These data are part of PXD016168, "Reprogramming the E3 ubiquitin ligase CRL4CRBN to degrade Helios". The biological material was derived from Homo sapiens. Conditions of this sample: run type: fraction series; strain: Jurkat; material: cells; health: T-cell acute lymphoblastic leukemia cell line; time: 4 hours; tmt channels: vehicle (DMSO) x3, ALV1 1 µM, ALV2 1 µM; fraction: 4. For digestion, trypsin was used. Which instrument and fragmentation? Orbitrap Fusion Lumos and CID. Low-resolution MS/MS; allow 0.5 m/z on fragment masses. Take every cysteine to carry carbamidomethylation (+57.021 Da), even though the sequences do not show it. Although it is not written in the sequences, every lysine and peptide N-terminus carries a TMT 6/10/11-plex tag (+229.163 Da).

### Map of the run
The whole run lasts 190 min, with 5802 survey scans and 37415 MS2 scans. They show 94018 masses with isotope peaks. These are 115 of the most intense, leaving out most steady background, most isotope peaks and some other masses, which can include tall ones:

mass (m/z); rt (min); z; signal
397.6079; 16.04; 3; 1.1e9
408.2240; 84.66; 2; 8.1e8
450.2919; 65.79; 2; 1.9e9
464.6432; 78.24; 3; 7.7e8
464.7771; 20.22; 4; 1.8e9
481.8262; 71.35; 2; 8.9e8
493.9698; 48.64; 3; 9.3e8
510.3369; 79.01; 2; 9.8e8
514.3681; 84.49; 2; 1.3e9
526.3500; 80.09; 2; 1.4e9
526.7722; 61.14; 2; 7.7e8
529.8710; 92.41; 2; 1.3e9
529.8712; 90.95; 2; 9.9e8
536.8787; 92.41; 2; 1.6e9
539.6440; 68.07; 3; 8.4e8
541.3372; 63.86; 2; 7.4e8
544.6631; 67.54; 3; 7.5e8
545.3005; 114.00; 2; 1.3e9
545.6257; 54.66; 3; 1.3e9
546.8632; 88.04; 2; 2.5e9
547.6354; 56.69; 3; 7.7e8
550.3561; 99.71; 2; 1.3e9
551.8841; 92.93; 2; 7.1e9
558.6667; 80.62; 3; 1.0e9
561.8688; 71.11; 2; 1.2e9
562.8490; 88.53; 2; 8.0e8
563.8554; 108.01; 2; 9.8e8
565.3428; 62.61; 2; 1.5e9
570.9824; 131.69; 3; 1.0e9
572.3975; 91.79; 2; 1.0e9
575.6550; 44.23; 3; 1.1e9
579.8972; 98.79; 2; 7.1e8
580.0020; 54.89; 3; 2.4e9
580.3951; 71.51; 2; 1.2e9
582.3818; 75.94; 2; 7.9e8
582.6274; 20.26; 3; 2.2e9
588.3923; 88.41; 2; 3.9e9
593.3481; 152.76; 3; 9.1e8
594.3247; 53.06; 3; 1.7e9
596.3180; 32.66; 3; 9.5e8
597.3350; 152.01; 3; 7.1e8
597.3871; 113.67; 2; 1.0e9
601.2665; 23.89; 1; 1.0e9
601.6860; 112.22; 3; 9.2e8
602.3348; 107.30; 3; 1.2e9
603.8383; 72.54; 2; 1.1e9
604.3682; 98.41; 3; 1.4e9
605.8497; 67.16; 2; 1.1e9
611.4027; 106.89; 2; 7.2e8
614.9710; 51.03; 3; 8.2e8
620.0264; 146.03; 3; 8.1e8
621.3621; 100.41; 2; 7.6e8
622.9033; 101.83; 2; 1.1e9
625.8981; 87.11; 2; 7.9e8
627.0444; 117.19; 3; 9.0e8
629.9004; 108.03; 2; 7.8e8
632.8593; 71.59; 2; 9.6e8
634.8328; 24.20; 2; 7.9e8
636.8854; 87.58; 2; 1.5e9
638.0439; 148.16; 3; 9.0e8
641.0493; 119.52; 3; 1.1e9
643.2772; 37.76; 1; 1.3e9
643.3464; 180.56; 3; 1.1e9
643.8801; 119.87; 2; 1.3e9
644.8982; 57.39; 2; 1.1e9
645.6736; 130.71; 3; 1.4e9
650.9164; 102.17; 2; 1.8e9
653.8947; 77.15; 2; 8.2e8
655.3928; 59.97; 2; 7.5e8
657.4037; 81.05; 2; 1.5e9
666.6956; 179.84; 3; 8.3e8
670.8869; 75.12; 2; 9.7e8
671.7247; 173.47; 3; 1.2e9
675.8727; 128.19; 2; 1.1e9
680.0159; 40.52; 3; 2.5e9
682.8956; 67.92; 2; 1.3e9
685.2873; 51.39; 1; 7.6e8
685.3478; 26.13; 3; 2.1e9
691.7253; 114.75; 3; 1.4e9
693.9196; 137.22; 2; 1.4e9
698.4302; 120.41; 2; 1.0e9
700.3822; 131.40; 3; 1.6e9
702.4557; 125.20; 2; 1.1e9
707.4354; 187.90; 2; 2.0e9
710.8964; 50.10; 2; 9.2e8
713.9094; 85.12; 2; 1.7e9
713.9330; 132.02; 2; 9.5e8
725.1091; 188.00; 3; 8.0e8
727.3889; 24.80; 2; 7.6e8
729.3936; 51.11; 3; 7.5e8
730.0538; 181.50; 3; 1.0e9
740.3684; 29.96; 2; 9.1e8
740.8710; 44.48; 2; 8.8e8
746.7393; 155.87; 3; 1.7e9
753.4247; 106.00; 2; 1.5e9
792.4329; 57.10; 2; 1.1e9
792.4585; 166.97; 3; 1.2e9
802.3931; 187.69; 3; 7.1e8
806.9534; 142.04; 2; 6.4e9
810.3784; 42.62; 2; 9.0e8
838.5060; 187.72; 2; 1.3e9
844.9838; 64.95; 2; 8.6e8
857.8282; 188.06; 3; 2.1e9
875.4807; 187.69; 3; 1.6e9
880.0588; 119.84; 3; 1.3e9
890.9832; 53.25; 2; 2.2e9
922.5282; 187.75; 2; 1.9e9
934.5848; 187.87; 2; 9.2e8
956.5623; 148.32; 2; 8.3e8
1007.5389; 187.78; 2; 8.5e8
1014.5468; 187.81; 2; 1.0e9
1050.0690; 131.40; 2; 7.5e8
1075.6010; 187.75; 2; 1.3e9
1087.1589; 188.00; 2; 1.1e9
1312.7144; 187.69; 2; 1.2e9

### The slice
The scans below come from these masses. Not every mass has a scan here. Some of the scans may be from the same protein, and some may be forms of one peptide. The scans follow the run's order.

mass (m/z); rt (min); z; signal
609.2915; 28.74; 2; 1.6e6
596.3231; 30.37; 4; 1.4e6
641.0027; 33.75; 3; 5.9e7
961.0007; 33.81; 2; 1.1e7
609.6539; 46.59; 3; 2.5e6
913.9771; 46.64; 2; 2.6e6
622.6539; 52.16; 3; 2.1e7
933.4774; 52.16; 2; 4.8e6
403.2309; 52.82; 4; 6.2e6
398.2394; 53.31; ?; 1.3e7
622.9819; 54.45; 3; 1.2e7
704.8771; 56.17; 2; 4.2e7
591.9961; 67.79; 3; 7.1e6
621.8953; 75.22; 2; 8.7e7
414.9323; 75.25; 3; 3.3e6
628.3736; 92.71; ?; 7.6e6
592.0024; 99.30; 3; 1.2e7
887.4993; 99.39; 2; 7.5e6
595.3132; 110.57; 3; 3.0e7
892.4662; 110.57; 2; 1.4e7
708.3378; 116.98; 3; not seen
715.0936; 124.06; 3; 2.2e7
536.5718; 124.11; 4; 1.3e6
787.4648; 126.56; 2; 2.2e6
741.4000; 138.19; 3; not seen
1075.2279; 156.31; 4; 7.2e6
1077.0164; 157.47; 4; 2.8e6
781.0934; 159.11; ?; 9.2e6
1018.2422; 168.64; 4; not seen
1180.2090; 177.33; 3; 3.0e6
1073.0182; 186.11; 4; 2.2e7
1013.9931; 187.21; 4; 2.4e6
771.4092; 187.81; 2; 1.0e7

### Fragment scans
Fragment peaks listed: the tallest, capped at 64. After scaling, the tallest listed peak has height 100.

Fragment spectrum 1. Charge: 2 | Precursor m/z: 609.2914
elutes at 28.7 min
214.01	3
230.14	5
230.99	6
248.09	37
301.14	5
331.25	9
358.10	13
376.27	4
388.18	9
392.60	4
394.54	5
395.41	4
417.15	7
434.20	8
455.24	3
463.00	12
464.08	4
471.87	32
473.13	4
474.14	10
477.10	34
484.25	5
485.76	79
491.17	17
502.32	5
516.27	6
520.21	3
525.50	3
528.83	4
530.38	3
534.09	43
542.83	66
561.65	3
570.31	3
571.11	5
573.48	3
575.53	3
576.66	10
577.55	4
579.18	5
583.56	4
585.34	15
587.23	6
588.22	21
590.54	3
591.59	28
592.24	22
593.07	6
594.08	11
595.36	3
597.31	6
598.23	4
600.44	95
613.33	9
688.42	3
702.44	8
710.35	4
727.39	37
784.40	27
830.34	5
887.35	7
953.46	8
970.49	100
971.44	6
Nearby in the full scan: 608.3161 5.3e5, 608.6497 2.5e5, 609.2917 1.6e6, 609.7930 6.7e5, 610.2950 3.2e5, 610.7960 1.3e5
Peak labels: 248.09 y2, 434.20 y3, 491.17 y4, 830.34 y7, 887.35 y8, 331.25 b1, 388.18 b2, 613.33 b4, 727.39 b5, 784.40 b6, 970.49 b7, 230.14 y2-H2O, 230.99 y2-NH3, 417.15 y3-NH3, 473.13 y4-H2O, 474.14 y4-NH3, 587.23 y5-H2O, 588.22 y5-NH3, 595.36 b4-H2O, 710.35 b5-NH3, 953.46 b7-NH3, 585.34 a4, 600.44 precursor-H2O²⁺, 971.44 b7 13C
Match: TGPQNGWND
Confidence: 0.99

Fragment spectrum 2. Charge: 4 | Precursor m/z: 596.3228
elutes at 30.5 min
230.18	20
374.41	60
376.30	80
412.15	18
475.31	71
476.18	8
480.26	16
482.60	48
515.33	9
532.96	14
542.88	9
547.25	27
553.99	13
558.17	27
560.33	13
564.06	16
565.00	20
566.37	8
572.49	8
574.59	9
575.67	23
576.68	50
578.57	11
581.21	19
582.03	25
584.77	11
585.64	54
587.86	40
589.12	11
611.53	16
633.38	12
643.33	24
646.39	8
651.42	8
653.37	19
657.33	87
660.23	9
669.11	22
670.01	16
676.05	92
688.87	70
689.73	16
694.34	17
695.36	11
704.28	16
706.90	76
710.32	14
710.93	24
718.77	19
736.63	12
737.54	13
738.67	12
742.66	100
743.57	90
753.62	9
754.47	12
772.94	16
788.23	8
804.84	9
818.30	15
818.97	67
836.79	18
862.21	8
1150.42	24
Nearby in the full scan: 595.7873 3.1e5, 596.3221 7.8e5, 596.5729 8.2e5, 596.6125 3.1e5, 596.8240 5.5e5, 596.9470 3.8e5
Peak labels: 376.30 y1, 374.41 y4²⁺, 482.60 y6²⁺, 611.53 y8²⁺, 669.11 y9²⁺, 480.26 b2, 694.34 b4, 581.21 b8²⁺, 710.32 b10²⁺, 818.30 b12²⁺, 862.21 b13²⁺, 643.33 y3-NH3, 572.49 b8-H2O²⁺
Match: SYLTPVRDEESESQRK
Confidence: 0.95

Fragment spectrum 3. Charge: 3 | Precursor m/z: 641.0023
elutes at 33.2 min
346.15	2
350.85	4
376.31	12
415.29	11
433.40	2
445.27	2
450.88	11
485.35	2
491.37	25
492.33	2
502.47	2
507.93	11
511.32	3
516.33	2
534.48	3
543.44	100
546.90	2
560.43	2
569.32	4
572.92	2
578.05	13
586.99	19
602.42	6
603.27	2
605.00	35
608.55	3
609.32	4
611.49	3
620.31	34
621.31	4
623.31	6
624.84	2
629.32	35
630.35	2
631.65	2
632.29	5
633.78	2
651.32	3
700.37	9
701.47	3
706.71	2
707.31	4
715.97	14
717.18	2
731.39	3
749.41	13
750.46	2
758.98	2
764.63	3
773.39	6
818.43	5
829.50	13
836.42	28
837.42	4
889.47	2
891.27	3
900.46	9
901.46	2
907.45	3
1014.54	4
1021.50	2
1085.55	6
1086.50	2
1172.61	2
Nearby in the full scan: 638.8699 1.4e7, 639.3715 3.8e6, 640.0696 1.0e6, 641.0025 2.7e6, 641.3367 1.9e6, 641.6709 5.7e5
Peak labels: 376.31 y1, 491.37 y2, 620.31 y3, 749.41 y4, 836.42 y5, 907.45 y6, 1021.50 y7, 511.32 y7²⁺, 516.33 b3, 629.32 b4, 700.37 b5, 829.50 b6, 415.29 b6²⁺, 900.46 b7, 450.88 b7²⁺, 1014.54 b8, 507.93 b8²⁺, 1085.55 b9, 543.44 b9²⁺, 1172.61 b10, 586.99 b10²⁺, 651.32 b11²⁺, 715.97 b12²⁺, 773.39 b13²⁺, 731.39 y4-H2O, 818.43 y5-H2O, 578.05 b10-H2O²⁺, 492.33 y2 13C, 621.31 y3 13C, 630.35 b4 13C, 701.47 b5 13C, 750.46 y4 13C, 837.42 y5 13C, 901.46 b7 13C, 1086.50 b9 13C
Match: TANLAEANASEEDK
Confidence: 0.99

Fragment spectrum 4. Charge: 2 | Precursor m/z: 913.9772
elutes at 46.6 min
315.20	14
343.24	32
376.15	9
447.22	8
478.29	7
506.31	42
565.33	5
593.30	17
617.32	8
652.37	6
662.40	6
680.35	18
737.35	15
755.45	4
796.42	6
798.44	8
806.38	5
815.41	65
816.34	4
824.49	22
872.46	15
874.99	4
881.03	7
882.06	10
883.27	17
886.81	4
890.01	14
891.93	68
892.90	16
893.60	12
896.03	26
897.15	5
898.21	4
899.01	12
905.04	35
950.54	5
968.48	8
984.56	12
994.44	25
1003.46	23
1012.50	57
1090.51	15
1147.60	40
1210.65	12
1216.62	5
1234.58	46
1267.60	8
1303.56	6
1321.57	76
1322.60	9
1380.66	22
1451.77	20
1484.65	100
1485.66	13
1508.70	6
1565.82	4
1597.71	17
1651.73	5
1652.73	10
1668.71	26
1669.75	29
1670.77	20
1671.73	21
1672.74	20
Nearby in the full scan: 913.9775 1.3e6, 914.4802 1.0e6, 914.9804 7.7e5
Peak labels: 376.15 y4, 447.22 y5, 617.32 y7, 815.41 y9, 1003.46 y11, 1090.51 y12, 1147.60 y13, 1234.58 y14, 1321.57 y15, 1484.65 y16, 343.24 b1, 506.31 b2, 593.30 b3, 680.35 b4, 737.35 b5, 824.49 b6, 1012.50 b8, 1210.65 b10, 1267.60 b11, 1380.66 b12, 1451.77 b13, 1508.70 b14, 1565.82 b15, 1652.73 b16, 798.44 y9-NH3, 1216.62 y14-H2O, 1303.56 y15-H2O, 662.40 b4-H2O, 806.38 b6-H2O, 994.44 b8-H2O, 315.20 a1, 478.29 a2, 565.33 a3, 652.37 a4, 796.42 a6, 905.04 precursor-H2O²⁺, 816.34 y9 13C, 1322.60 y15 13C, 1485.66 y16 13C
Match: LYSSGSSTPTGLAGGSR
Confidence: 0.99

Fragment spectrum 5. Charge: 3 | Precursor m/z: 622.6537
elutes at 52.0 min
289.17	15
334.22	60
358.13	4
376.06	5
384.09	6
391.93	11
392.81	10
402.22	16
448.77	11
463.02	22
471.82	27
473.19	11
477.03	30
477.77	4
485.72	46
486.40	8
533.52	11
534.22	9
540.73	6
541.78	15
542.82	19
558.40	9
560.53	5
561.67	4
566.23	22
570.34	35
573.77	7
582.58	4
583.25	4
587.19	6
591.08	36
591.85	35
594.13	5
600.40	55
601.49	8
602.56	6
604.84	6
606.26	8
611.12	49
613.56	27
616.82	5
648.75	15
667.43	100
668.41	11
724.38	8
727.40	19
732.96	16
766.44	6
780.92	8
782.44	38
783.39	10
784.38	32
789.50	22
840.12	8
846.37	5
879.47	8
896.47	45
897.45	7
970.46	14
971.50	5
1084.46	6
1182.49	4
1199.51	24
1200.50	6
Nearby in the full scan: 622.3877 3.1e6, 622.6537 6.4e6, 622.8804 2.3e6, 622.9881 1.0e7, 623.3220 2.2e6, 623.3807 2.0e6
Against scan 1, the neutral mass is about 648.37 Da heavier. The peaks in common include scan 1's b5, b6 and b7. Moved by the same mass: scan 1's y2 to 896.47 (y8 here).
Peak labels: 289.17 y2, 402.22 y3, 473.19 y4, 570.34 y5, 667.43 y6, 334.22 y6²⁺, 782.44 y7, 391.93 y7²⁺, 896.47 y8, 448.77 y8²⁺, 541.78 y9²⁺, 727.40 b5, 784.38 b6, 970.46 b7, 485.72 b7²⁺, 1084.46 b8, 542.82 b8²⁺, 1199.51 b9, 600.40 b9²⁺, 648.75 b10²⁺, 732.96 b12²⁺, 789.50 b13²⁺, 846.37 b14²⁺, 879.47 y8-NH3, 766.44 b6-H2O, 477.03 b7-H2O²⁺, 1182.49 b9-NH3, 668.41 y6 13C, 783.39 y7 13C, 897.45 y8 13C, 971.50 b7 13C, 1200.50 b9 13C
Match: TGPQNGWNDPPALNR
Confidence: 0.99

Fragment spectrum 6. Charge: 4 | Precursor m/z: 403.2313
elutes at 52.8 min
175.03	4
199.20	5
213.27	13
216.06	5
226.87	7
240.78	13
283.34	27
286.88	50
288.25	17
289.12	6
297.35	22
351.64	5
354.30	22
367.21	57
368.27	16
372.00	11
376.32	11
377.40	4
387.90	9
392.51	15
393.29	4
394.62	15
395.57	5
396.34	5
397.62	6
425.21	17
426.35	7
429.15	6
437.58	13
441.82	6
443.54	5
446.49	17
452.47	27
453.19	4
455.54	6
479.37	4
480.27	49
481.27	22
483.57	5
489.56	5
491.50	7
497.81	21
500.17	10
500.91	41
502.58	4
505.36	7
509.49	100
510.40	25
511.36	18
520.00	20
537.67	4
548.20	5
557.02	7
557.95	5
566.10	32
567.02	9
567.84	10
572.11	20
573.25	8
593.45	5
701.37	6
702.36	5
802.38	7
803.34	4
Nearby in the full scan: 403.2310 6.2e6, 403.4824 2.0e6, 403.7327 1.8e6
Peak labels: 175.03 y1, 288.25 y2, 425.21 y3, 213.27 y3²⁺, 286.88 y4²⁺, 701.37 y5, 802.38 y6, 452.47 y7²⁺, 509.49 y8²⁺, 566.10 y9²⁺, 367.21 b1, 480.27 b2, 240.78 b2²⁺, 297.35 b3²⁺, 354.30 b4²⁺, 520.00 b7²⁺, 500.17 y8-H2O²⁺, 368.27 b1 13C, 481.27 b2 13C, 803.34 y6 13C
Match: HILNTTEFHLR
Confidence: 0.99

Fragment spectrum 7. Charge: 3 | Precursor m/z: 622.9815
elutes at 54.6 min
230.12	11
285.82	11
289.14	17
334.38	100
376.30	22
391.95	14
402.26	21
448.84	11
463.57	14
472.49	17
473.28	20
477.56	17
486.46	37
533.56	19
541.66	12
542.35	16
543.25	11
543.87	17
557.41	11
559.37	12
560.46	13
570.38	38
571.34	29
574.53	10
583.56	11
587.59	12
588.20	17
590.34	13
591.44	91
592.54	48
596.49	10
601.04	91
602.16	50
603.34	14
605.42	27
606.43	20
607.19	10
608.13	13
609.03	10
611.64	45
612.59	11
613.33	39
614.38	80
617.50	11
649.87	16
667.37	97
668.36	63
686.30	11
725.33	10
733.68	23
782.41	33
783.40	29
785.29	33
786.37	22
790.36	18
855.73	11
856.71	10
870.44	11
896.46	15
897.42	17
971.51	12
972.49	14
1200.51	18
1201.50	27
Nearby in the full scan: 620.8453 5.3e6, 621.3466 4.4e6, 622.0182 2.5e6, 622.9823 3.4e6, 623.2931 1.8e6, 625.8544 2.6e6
Against scan 5, the neutral mass is about 0.98 Da heavier. Recurring here: that scan's y4, y6, y6²⁺, y7, y7²⁺, y8, y8²⁺ and y9²⁺.
Peak labels: 289.14 y2, 402.26 y3, 473.28 y4, 285.82 y5²⁺, 667.37 y6, 334.38 y6²⁺, 782.41 y7, 391.95 y7²⁺, 896.46 y8, 448.84 y8²⁺, 541.66 y9²⁺, 613.33 b4, 785.29 b6, 971.51 b7, 486.46 b7²⁺, 1200.51 b9, 601.04 b9²⁺, 733.68 b12²⁺, 790.36 b13²⁺, 570.38 y5 or y10²⁺, 786.37 b6 13C
Match: TGPQN(+0.98)GWNDPPALNR
Confidence: 0.90
Next best: TGPQ(+0.98)NGWNDPPALNR 0.05

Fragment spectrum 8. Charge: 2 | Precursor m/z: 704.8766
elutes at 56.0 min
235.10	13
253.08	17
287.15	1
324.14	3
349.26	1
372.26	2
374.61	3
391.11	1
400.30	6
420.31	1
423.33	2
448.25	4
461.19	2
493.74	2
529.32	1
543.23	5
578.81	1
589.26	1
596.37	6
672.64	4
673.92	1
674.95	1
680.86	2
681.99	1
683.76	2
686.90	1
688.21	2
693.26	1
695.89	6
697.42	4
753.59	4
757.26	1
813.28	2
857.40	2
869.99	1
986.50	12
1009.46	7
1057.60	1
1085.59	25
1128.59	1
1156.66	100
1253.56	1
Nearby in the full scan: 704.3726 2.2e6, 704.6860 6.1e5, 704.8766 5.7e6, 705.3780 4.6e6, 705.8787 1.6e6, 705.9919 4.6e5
Peak labels: 253.08 y2, 324.14 y3, 1009.46 y9, 400.30 b2, 596.37 b4, 697.42 b5, 857.40 b6, 986.50 b7, 1085.59 b8, 1156.66 b9, 235.10 y2-H2O, 695.89 precursor-H2O²⁺
Match: GLPVTCEVAPH
Confidence: 0.99

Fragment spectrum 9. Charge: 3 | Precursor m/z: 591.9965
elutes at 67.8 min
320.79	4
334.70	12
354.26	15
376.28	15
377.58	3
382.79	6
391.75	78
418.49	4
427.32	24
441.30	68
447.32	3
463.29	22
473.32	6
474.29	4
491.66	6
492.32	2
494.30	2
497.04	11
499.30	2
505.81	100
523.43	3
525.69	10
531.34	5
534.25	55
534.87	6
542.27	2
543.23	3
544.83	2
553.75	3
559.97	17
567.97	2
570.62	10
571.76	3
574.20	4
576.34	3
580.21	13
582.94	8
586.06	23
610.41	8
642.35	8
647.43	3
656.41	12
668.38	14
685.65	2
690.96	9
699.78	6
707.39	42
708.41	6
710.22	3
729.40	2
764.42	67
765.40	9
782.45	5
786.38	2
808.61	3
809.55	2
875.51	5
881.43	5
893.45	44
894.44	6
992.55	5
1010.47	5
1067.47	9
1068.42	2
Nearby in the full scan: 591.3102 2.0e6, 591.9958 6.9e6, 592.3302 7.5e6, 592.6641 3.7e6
Peak labels: 376.28 y1, 463.29 y2, 610.41 y3, 707.39 y4, 354.26 y4²⁺, 764.42 y5, 893.45 y6, 447.32 y6²⁺, 992.55 y7, 553.75 y8²⁺, 531.34 b3, 668.38 b4, 334.70 b4²⁺, 782.45 b5, 391.75 b5²⁺, 881.43 b6, 441.30 b6²⁺, 1010.47 b7, 505.81 b7²⁺, 1067.47 b8, 534.25 b8²⁺, 582.94 b9²⁺, 656.41 b10²⁺, 699.78 b11²⁺, 690.96 b11-H2O²⁺, 497.04 y7²⁺ or b7-H2O²⁺, 525.69 b8-NH3²⁺ or b8-H2O²⁺, 586.06 precursor-H2O³⁺, 708.41 y4 13C, 894.44 y6 13C, 1068.42 b8 13C
Match: MIGHNVEGPFSK
Confidence: 0.99

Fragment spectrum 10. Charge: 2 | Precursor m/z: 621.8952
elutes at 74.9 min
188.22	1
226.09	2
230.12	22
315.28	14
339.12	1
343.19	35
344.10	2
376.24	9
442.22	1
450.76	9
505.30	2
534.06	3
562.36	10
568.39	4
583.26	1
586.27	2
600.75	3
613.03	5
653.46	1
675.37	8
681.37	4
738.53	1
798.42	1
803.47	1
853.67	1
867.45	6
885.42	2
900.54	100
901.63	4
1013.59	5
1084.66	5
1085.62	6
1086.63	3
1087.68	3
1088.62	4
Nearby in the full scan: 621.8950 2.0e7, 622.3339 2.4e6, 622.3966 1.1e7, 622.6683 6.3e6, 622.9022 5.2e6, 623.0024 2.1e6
Peak labels: 376.24 y1, 505.30 y2, 562.36 y3, 675.37 y4, 900.54 y6, 450.76 y6²⁺, 343.19 b1, 568.39 b3, 681.37 b4, 738.53 b5, 867.45 b6, 315.28 a1, 613.03 precursor-H2O²⁺, 901.63 y6 13C
Match: LPQLGEK
Confidence: 0.99

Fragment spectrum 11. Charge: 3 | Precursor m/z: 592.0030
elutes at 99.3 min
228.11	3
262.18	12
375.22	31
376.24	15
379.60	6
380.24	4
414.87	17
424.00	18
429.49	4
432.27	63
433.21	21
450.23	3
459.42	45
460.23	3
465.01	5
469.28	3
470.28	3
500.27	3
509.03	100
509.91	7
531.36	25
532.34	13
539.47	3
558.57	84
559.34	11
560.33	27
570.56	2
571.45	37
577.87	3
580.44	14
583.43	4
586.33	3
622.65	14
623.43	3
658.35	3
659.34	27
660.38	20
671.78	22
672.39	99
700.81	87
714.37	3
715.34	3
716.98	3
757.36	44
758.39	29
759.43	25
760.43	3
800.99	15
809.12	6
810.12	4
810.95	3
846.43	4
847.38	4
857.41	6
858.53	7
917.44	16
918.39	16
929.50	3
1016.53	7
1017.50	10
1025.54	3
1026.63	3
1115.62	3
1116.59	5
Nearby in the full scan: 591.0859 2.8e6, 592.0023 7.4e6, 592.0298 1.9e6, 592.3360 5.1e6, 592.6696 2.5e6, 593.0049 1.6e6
Peak labels: 262.18 y2, 375.22 y3, 432.27 y4, 659.34 y6, 857.41 y8, 846.43 b6, 917.44 b7, 459.42 b7²⁺, 1016.53 b8, 509.03 b8²⁺, 1115.62 b9, 558.57 b9²⁺, 622.65 b10²⁺, 671.78 b11²⁺, 700.81 b12²⁺, 450.23 b7-H2O²⁺, 531.36 y5 or a3, 757.36 b13²⁺ or b5-H2O, 433.21 y4 13C
Match: ESLDTAAVVQVGISR
Confidence: 0.99

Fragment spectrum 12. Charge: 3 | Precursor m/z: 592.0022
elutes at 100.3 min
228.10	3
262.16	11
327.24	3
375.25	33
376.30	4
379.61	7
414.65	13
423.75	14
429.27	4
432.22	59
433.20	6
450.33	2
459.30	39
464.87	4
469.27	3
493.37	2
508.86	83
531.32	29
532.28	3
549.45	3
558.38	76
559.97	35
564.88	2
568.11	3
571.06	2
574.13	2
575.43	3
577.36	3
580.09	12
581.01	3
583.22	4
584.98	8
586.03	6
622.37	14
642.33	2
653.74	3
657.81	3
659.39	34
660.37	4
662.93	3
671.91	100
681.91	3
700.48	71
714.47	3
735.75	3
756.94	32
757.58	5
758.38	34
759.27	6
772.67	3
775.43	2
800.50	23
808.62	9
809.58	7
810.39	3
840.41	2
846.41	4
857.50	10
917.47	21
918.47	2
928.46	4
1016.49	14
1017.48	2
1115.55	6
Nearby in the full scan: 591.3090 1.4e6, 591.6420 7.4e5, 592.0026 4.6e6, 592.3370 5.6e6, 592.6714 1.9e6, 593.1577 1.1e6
Same precursor as scan 11. The peaks in common include that scan's b10²⁺, b11²⁺, b12²⁺, y2, y3, y4, y6 and y8.
Peak labels: 262.16 y2, 375.25 y3, 432.22 y4, 531.32 y5, 659.39 y6, 758.38 y7, 857.50 y8, 429.27 y8²⁺, 928.46 y9, 464.87 y9²⁺, 775.43 b5, 846.41 b6, 423.75 b6²⁺, 917.47 b7, 459.30 b7²⁺, 1016.49 b8, 508.86 b8²⁺, 1115.55 b9, 558.38 b9²⁺, 622.37 b10²⁺, 671.91 b11²⁺, 700.48 b12²⁺, 756.94 b13²⁺, 800.50 b14²⁺, 642.33 y6-NH3, 376.30 y3 13C, 433.20 y4 13C, 532.28 y5 13C, 660.37 y6 13C, 759.27 y7 13C, 918.47 b7 13C, 1017.48 b8 13C
Match: ESLDTAAVVQVGISR
Confidence: 0.99

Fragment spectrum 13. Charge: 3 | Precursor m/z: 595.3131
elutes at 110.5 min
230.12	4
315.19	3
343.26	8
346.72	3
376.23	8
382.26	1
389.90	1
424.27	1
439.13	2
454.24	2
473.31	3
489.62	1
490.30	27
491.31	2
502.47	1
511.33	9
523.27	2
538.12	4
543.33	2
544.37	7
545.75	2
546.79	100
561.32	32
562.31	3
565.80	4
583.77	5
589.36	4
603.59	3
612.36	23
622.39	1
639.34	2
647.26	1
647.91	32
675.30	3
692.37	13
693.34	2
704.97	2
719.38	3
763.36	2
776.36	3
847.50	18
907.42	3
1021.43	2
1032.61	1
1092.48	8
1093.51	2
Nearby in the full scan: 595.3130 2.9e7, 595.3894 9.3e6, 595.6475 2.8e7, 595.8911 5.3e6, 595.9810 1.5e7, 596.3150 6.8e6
Peak labels: 376.23 y1, 490.30 y2, 561.32 y3, 692.37 y4, 346.72 y4²⁺, 763.36 y5, 719.38 b4, 776.36 b5, 907.42 b6, 454.24 b6²⁺, 1021.43 b7, 511.33 b7²⁺, 1092.48 b8, 546.79 b8²⁺, 612.36 b9²⁺, 647.91 b10²⁺, 473.31 y2-NH3, 544.37 y3-NH3, 675.30 y4-NH3, 491.31 y2 13C, 562.31 y3 13C, 693.34 y4 13C, 1093.51 b8 13C
Match: FDNIGMNAMANK
Confidence: 0.99

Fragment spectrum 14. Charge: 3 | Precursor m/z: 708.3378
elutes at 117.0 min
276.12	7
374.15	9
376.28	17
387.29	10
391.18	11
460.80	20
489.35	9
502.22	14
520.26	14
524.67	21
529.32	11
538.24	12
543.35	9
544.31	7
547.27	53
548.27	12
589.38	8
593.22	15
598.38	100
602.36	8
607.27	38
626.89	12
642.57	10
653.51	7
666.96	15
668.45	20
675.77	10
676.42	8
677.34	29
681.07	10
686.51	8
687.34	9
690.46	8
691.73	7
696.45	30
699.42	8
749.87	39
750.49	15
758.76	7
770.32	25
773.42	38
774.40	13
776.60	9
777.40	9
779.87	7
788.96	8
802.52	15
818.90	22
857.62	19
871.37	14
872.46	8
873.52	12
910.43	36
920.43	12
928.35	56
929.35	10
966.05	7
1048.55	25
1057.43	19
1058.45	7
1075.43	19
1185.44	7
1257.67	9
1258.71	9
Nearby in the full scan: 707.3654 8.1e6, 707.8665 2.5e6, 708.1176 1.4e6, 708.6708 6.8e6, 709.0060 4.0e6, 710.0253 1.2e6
Peak labels: 391.18 y3, 520.26 y4, 607.27 y5, 770.32 y6, 871.37 y7, 928.35 y8, 1075.43 y9, 538.24 y9²⁺, 602.36 y10²⁺, 675.77 y11²⁺, 788.96 y13²⁺, 547.27 b3, 773.42 b5, 920.43 b6, 1048.55 b7, 598.38 b8²⁺, 626.89 b9²⁺, 677.34 b10²⁺, 758.76 b11²⁺, 802.52 b12²⁺, 910.43 b14²⁺, 374.15 y3-NH3, 502.22 y4-H2O, 1057.43 y9-H2O, 1185.44 y10-H2O, 666.96 y11-H2O²⁺, 779.87 y13-H2O²⁺, 668.45 b10-H2O²⁺, 749.87 b11-H2O²⁺, 966.05 b15-H2O²⁺, 529.32 b3-H2O or y9-H2O²⁺, 548.27 b3 13C, 774.40 b5 13C, 872.46 y7 13C, 929.35 y8 13C
Match: GLM(+15.99)PEFQFGTYSESER
Confidence: 0.99

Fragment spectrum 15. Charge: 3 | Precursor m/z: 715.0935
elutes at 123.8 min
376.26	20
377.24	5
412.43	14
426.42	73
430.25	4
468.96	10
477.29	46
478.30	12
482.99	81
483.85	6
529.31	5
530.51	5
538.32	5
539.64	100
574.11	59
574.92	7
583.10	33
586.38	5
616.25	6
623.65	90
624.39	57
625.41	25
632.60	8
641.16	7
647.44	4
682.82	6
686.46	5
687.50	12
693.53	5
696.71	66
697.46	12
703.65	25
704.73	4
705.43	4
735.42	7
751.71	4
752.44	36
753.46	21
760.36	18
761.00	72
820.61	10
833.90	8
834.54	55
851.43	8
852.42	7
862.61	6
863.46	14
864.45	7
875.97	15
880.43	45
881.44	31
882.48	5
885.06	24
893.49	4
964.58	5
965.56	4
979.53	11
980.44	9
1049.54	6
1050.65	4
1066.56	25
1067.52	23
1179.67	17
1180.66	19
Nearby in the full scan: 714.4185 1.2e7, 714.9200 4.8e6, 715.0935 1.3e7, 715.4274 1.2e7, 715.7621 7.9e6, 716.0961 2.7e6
Peak labels: 376.26 y1, 477.29 y2, 624.39 y3, 752.44 y4, 880.43 y5, 979.53 y6, 1066.56 y7, 1179.67 y8, 430.25 b2, 529.31 b3, 586.38 b4, 851.43 b6, 426.42 b6²⁺, 964.58 b7, 482.99 b7²⁺, 583.10 b9²⁺, 632.60 b10²⁺, 696.71 b11²⁺, 760.36 b12²⁺, 833.90 b13²⁺, 735.42 y4-NH3, 863.46 y5-NH3, 1049.54 y7-NH3, 687.50 b11-H2O²⁺, 686.46 a5, 875.97 b14-NH3²⁺ or b14-H2O²⁺, 377.24 y1 13C, 478.30 y2 13C, 625.41 y3 13C, 753.46 y4 13C, 864.45 y5-NH3 13C, 881.44 y5 13C, 980.44 y6 13C, 1050.65 y7-NH3 13C
Match: SLVGQHILSVQQFTK
Confidence: 0.99

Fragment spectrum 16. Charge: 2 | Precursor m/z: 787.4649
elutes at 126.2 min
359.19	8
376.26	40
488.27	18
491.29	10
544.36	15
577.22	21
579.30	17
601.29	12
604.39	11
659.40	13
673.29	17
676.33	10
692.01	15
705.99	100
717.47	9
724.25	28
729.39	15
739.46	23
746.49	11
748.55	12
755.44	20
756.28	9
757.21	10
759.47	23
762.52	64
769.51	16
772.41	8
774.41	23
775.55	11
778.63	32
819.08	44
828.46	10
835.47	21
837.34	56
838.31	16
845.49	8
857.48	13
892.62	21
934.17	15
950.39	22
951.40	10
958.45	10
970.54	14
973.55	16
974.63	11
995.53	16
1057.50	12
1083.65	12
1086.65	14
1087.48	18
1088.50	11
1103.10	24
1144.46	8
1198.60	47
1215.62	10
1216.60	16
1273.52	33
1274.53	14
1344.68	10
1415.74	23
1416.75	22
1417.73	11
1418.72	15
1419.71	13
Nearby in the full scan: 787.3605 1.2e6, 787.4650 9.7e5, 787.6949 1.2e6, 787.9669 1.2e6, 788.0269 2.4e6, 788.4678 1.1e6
Peak labels: 376.26 y1, 491.29 y2, 604.39 y3, 717.47 y4, 845.49 y5, 973.55 y6, 1086.65 y7, 1215.62 y8, 359.19 b1, 488.27 b2, 601.29 b3, 729.39 b4, 857.48 b5, 970.54 b6, 1083.65 b7, 1198.60 b8, 828.46 y5-NH3, 778.63 precursor-H2O²⁺, 974.63 y6 13C
Match: EEIQQLLDK
Confidence: 0.99

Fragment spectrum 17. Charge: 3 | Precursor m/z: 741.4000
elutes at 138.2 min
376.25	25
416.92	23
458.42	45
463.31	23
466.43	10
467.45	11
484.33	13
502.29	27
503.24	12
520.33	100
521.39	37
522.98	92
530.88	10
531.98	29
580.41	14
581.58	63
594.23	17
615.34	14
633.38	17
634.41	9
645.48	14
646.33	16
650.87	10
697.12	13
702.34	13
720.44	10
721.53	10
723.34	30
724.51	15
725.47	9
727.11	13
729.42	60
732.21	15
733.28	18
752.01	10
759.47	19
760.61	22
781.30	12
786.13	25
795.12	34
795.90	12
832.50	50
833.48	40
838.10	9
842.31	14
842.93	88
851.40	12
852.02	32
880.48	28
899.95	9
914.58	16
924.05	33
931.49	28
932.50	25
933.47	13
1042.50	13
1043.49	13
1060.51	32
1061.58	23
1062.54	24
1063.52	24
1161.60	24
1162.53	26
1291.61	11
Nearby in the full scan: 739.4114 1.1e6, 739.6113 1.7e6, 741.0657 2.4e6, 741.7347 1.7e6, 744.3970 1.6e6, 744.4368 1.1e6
Peak labels: 376.25 y1, 933.47 y6, 467.45 y6²⁺, 1062.54 y7, 531.98 y7²⁺, 1161.60 y8, 581.58 y8²⁺, 832.50 y12²⁺, 914.58 b6, 645.48 b9²⁺, 924.05 b14²⁺, 1291.61 y9-NH3, 1043.49 b7-H2O
Match: DLTRAQM(+15.99)VESNLQDK
Confidence: 0.50

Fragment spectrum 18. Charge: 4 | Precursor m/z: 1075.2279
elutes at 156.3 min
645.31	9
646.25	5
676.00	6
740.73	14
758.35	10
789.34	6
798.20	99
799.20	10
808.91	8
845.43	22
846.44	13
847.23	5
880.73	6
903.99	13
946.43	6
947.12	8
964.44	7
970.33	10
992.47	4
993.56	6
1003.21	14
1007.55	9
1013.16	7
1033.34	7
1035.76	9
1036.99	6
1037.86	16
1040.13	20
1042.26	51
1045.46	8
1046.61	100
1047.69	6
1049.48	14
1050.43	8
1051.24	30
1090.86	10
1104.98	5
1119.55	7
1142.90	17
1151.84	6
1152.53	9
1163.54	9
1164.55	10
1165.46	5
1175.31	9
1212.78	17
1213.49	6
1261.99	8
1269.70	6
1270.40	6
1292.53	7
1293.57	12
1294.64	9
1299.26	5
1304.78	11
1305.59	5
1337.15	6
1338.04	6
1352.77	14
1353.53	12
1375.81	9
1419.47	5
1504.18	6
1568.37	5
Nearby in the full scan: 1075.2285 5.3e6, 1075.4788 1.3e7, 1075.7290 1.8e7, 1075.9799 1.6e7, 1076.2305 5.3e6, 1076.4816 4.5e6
Peak labels: 645.31 y5, 758.35 y6, 845.43 y7, 992.47 y8, 1049.48 y9, 1163.54 y10, 1292.53 y11, 1352.77 y23²⁺, 676.00 b9²⁺, 798.20 b11²⁺, 903.99 b13²⁺, 1269.70 b19²⁺, 1568.37 b24²⁺, 1152.53 a7, 646.25 y5 13C, 1050.43 y9 13C
Match: RPWRPEEAVEDPDEEDEDNTS(+79.97)EAENGFSLEEVLR
Confidence: 0.75
Next best: RPWRPEEAVEDPDEEDEDNT(+79.97)SEAENGFSLEEVLR 0.20

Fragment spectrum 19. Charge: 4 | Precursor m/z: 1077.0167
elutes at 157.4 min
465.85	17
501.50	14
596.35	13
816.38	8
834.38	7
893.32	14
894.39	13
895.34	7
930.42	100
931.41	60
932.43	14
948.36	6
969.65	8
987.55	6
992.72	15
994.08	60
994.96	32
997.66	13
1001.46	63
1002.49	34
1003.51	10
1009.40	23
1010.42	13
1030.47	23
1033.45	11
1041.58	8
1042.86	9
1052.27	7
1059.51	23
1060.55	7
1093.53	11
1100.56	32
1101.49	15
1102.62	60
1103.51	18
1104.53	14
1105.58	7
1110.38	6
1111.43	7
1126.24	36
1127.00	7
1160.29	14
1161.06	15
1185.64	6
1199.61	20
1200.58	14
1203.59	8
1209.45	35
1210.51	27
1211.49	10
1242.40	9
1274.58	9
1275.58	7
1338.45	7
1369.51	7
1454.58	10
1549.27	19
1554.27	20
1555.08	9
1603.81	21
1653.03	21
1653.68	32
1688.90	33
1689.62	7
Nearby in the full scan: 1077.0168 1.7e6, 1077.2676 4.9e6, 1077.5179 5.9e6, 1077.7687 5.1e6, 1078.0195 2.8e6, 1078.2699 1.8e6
Peak labels: 930.42 y8, 465.85 y8²⁺, 1001.46 y9, 501.50 y9²⁺, 1100.56 y10, 1199.61 y11, 997.66 y19²⁺, 1102.62 y21²⁺, 1160.29 y22²⁺, 1338.45 y25²⁺, 1009.40 b7, 1110.38 b8, 1209.45 b9, 1369.51 b10, 994.08 b15²⁺, 1653.03 b28²⁺, 816.38 y7-NH3, 893.32 b6-NH3, 931.41 y8 13C, 1002.49 y9 13C, 1010.42 b7 13C, 1101.49 y10 13C, 1200.58 y11 13C, 1210.51 b9 13C
Match: DAYGNCVTVCNM(+15.99)ENLDPLGIHTGESIVVAPSQTLNDR
Confidence: 0.90

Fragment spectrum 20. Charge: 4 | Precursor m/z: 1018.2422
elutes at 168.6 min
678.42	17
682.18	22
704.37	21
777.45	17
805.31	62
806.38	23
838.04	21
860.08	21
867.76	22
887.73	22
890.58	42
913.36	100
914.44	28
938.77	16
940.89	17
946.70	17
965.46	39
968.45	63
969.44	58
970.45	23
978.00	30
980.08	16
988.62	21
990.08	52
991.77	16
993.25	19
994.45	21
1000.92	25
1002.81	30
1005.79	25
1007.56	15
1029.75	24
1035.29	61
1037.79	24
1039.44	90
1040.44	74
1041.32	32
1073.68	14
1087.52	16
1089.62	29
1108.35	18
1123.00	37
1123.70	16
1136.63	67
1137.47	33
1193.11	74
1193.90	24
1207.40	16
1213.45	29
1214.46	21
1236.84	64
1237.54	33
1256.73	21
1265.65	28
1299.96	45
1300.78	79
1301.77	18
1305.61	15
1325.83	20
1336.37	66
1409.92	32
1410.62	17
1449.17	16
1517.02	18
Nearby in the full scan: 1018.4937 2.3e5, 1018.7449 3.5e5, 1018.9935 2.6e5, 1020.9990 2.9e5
Peak labels: 704.37 y6, 805.31 y7, 968.45 y8, 1039.44 y9, 1123.00 y21²⁺, 1299.96 y24²⁺, 994.45 b6, 913.36 b13²⁺, 1005.79 b15²⁺, 1136.63 b17²⁺, 1193.11 b18²⁺, 1236.84 b19²⁺, 1300.78 b21²⁺, 1336.37 b22²⁺, 1409.92 b23²⁺, 806.38 y7 13C, 1040.44 y9 13C
Match: Q(+0.98)FCQTVGYPCVVRPSYVLSGAAM(+15.99)NVAYTDGDLER
Confidence: 0.50
Next best: QFCQ(+0.98)TVGYPCVVRPSYVLSGAAM(+15.99)NVAYTDGDLER 0.40

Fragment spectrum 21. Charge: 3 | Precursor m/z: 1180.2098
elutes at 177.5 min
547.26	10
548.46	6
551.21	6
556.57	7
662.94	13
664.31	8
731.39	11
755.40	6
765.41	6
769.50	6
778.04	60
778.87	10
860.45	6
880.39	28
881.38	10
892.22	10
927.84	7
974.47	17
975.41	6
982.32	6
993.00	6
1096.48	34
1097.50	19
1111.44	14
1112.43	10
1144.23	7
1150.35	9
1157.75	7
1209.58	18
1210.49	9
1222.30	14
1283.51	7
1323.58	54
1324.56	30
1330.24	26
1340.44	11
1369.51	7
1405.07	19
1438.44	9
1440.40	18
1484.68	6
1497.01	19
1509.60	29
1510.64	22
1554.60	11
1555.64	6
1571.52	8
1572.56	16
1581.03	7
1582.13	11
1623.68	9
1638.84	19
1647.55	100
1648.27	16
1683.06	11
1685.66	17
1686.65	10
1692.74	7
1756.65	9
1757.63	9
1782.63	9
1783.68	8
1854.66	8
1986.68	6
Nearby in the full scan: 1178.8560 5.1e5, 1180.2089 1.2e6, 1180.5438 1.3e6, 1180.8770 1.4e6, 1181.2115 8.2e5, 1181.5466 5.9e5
Peak labels: 547.26 y5, 731.39 y7, 860.45 y8, 974.47 y9, 1111.44 y10, 1323.58 y12, 1509.60 y14, 755.40 y14²⁺, 1782.63 y16, 892.22 y16²⁺, 927.84 y17²⁺, 993.00 y18²⁺, 1222.30 y22²⁺, 1330.24 y24²⁺, 1438.44 y26²⁺, 1582.13 y29²⁺, 551.21 b3, 664.31 b4, 765.41 b5, 880.39 b6, 1096.48 b8, 1209.58 b9, 1369.51 b10, 1554.60 b12, 778.04 b12²⁺, 1685.66 b13, 1756.65 b14, 1283.51 b21²⁺, 1340.44 b22²⁺, 1405.07 b23²⁺, 1440.40 b24²⁺, 1497.01 b25²⁺, 1647.55 b28²⁺, 1683.06 b29²⁺, 881.38 b6 13C, 975.41 y9 13C, 1097.50 b8 13C, 1112.43 y10 13C, 1210.49 b9 13C, 1324.56 y12 13C, 1510.64 y14 13C, 1555.64 b12 13C, 1686.65 b13 13C, 1757.63 b14 13C, 1783.68 y16 13C
Match: FSSITDTDICNAMACLGEPDHNEALSVDAR
Confidence: 0.99

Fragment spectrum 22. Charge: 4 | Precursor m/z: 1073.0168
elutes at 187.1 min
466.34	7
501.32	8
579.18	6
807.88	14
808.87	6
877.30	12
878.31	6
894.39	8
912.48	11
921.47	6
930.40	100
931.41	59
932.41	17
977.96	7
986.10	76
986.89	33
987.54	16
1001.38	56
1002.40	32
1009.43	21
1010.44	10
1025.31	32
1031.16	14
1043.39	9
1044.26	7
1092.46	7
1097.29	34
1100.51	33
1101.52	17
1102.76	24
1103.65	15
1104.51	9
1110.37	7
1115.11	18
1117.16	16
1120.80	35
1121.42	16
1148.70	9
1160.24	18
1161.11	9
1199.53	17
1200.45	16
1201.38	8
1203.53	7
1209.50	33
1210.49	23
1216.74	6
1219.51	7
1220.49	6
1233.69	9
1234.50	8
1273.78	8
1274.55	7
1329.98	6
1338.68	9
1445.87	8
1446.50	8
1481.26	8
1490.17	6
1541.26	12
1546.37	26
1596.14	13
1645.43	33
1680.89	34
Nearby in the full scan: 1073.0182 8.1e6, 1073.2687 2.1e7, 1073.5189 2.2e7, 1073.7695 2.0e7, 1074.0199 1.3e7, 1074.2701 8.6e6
Relative to scan 19, this peptide measures about 16.00 Da lighter. Recurring here: scan 19's y8, y9, y9²⁺, y10, y11, y21²⁺, y22²⁺ and y25²⁺. Moved by the same mass, divided by the ion's charge: scan 19's b15²⁺ to 986.10.
Peak labels: 930.40 y8, 1001.38 y9, 501.32 y9²⁺, 1100.51 y10, 1199.53 y11, 1102.76 y21²⁺, 1160.24 y22²⁺, 1216.74 y23²⁺, 1273.78 y24²⁺, 1338.68 y25²⁺, 579.18 b3, 1009.43 b7, 1110.37 b8, 1209.50 b9, 807.88 b12²⁺, 986.10 b15²⁺, 1043.39 b16²⁺, 1148.70 b18²⁺, 1233.69 b20²⁺, 1445.87 b24²⁺, 1092.46 b8-H2O, 912.48 y17²⁺ or y8-H2O, 931.41 y8 13C, 1002.40 y9 13C, 1010.44 b7 13C, 1101.52 y10 13C, 1200.45 y11 13C, 1210.49 b9 13C
Match: DAYGNCVTVCNMENLDPLGIHTGESIVVAPSQTLNDR
Confidence: 0.90

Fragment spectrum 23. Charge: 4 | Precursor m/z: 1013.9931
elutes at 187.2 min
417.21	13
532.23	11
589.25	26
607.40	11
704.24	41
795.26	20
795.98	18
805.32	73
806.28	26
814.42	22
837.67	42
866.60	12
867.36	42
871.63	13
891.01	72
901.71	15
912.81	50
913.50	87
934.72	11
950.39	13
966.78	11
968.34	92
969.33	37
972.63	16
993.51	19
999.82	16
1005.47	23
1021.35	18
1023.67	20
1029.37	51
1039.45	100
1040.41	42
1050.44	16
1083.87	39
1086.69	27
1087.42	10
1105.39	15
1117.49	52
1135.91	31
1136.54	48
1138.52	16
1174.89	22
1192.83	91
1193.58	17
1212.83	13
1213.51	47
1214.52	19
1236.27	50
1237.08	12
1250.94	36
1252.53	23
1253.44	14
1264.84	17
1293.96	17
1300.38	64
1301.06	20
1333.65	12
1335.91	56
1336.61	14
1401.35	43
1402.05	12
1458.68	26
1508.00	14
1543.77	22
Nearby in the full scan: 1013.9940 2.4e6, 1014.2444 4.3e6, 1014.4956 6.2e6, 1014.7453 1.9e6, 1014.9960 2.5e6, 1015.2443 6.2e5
Peak labels: 417.21 y3, 532.23 y4, 589.25 y5, 704.24 y6, 805.32 y7, 968.34 y8, 1039.45 y9, 1138.52 y10, 1252.53 y11, 1193.58 y22²⁺, 795.98 y22³⁺, 993.51 b6, 1050.44 b7, 1213.51 b8, 607.40 b8²⁺, 912.81 b13²⁺, 1086.69 b16²⁺, 1136.54 b17²⁺, 1236.27 b19²⁺, 1264.84 b20²⁺, 1300.38 b21²⁺, 1335.91 b22²⁺, 1401.35 b23²⁺, 1458.68 b24²⁺, 1508.00 b25²⁺, 950.39 y8-H2O, 1021.35 y9-H2O, 806.28 y7 13C, 969.33 y8 13C, 1040.41 y9 13C, 1214.52 b8 13C, 1253.44 y11 13C
Match: QFCQTVGYPCVVRPSYVLSGAAMNVAYTDGDLER
Confidence: 0.99

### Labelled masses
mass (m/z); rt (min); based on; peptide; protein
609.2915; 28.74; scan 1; TGPQNGWND; SEC31A
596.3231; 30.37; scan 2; SYLTPVRDEESESQRK; PPP1R12A
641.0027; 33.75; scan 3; TANLAEANASEEDK; RBBP6
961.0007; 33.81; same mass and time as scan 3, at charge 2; TANLAEANASEEDK; RBBP6
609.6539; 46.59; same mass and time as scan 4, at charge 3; LYSSGSSTPTGLAGGSR; SIPA1L3
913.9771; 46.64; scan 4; LYSSGSSTPTGLAGGSR; SIPA1L3
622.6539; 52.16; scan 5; TGPQNGWNDPPALNR; SEC31A
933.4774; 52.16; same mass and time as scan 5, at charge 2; TGPQNGWNDPPALNR; SEC31A
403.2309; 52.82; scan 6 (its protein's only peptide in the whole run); HILNTTEFHLR; WRAP73 (rests on one peptide)
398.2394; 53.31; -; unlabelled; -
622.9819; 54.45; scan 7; TGPQN(+0.98)GWNDPPALNR (site uncertain); SEC31A
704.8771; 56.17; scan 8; GLPVTCEVAPH; CAD
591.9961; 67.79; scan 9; MIGHNVEGPFSK; HPS3
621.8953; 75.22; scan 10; LPQLGEK; CCAR2
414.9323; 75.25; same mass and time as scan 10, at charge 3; LPQLGEK; CCAR2
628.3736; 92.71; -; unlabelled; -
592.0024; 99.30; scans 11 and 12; ESLDTAAVVQVGISR; RBBP6
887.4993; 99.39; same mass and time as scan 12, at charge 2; ESLDTAAVVQVGISR; RBBP6
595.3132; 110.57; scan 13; FDNIGMNAMANK; CEBPZ
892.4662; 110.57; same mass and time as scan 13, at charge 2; FDNIGMNAMANK; CEBPZ
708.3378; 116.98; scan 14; GLM(+15.99)PEFQFGTYSESER; CLPTM1L
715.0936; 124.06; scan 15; SLVGQHILSVQQFTK; CAD
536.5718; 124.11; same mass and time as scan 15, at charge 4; SLVGQHILSVQQFTK; CAD
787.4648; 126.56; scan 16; EEIQQLLDK; SYNE1
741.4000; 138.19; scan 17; DLTRAQM(+15.99)VESNLQDK (uncertain); SYNE1, if the peptide is right
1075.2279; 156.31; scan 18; RPWRPEEAVEDPDEEDEDNTS(+79.97)EAENGFSLEEVLR (site uncertain); CEBPZ
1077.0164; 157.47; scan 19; DAYGNCVTVCNM(+15.99)ENLDPLGIHTGESIVVAPSQTLNDR; CAD
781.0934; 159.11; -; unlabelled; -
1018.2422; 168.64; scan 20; Q(+0.98)FCQTVGYPCVVRPSYVLSGAAM(+15.99)NVAYTDGDLER (site uncertain); CAD
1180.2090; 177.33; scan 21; FSSITDTDICNAMACLGEPDHNEALSVDAR; TOP3B
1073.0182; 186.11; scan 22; DAYGNCVTVCNMENLDPLGIHTGESIVVAPSQTLNDR; CAD
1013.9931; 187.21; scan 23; QFCQTVGYPCVVRPSYVLSGAAMNVAYTDGDLER; CAD
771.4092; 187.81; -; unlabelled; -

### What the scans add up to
- Scans 1, 5 and 7: 2 peptides of Protein transport protein Sec31A (SEC31A, O94979). These scans cover residues 989-1003 of its 1220 residues.
- Scans 3, 11 and 12: 2 peptides of E3 ubiquitin-protein ligase RBBP6 (RBBP6, Q7Z6E9). These scans cover residues 117-130 and 1675-1689 of its 1792 residues.
- Scans 8, 15, 19, 20, 22 and 23: 4 peptides of Multifunctional protein CAD (CAD, P27708). These scans cover residues 607-643, 1076-1109, 1631-1641 and 1920-1934 of its 2225 residues.
- Scans 13 and 18: 2 peptides of CCAAT/enhancer-binding protein zeta (CEBPZ, Q03701). These scans cover residues 14-47 and 994-1005 of its 1054 residues.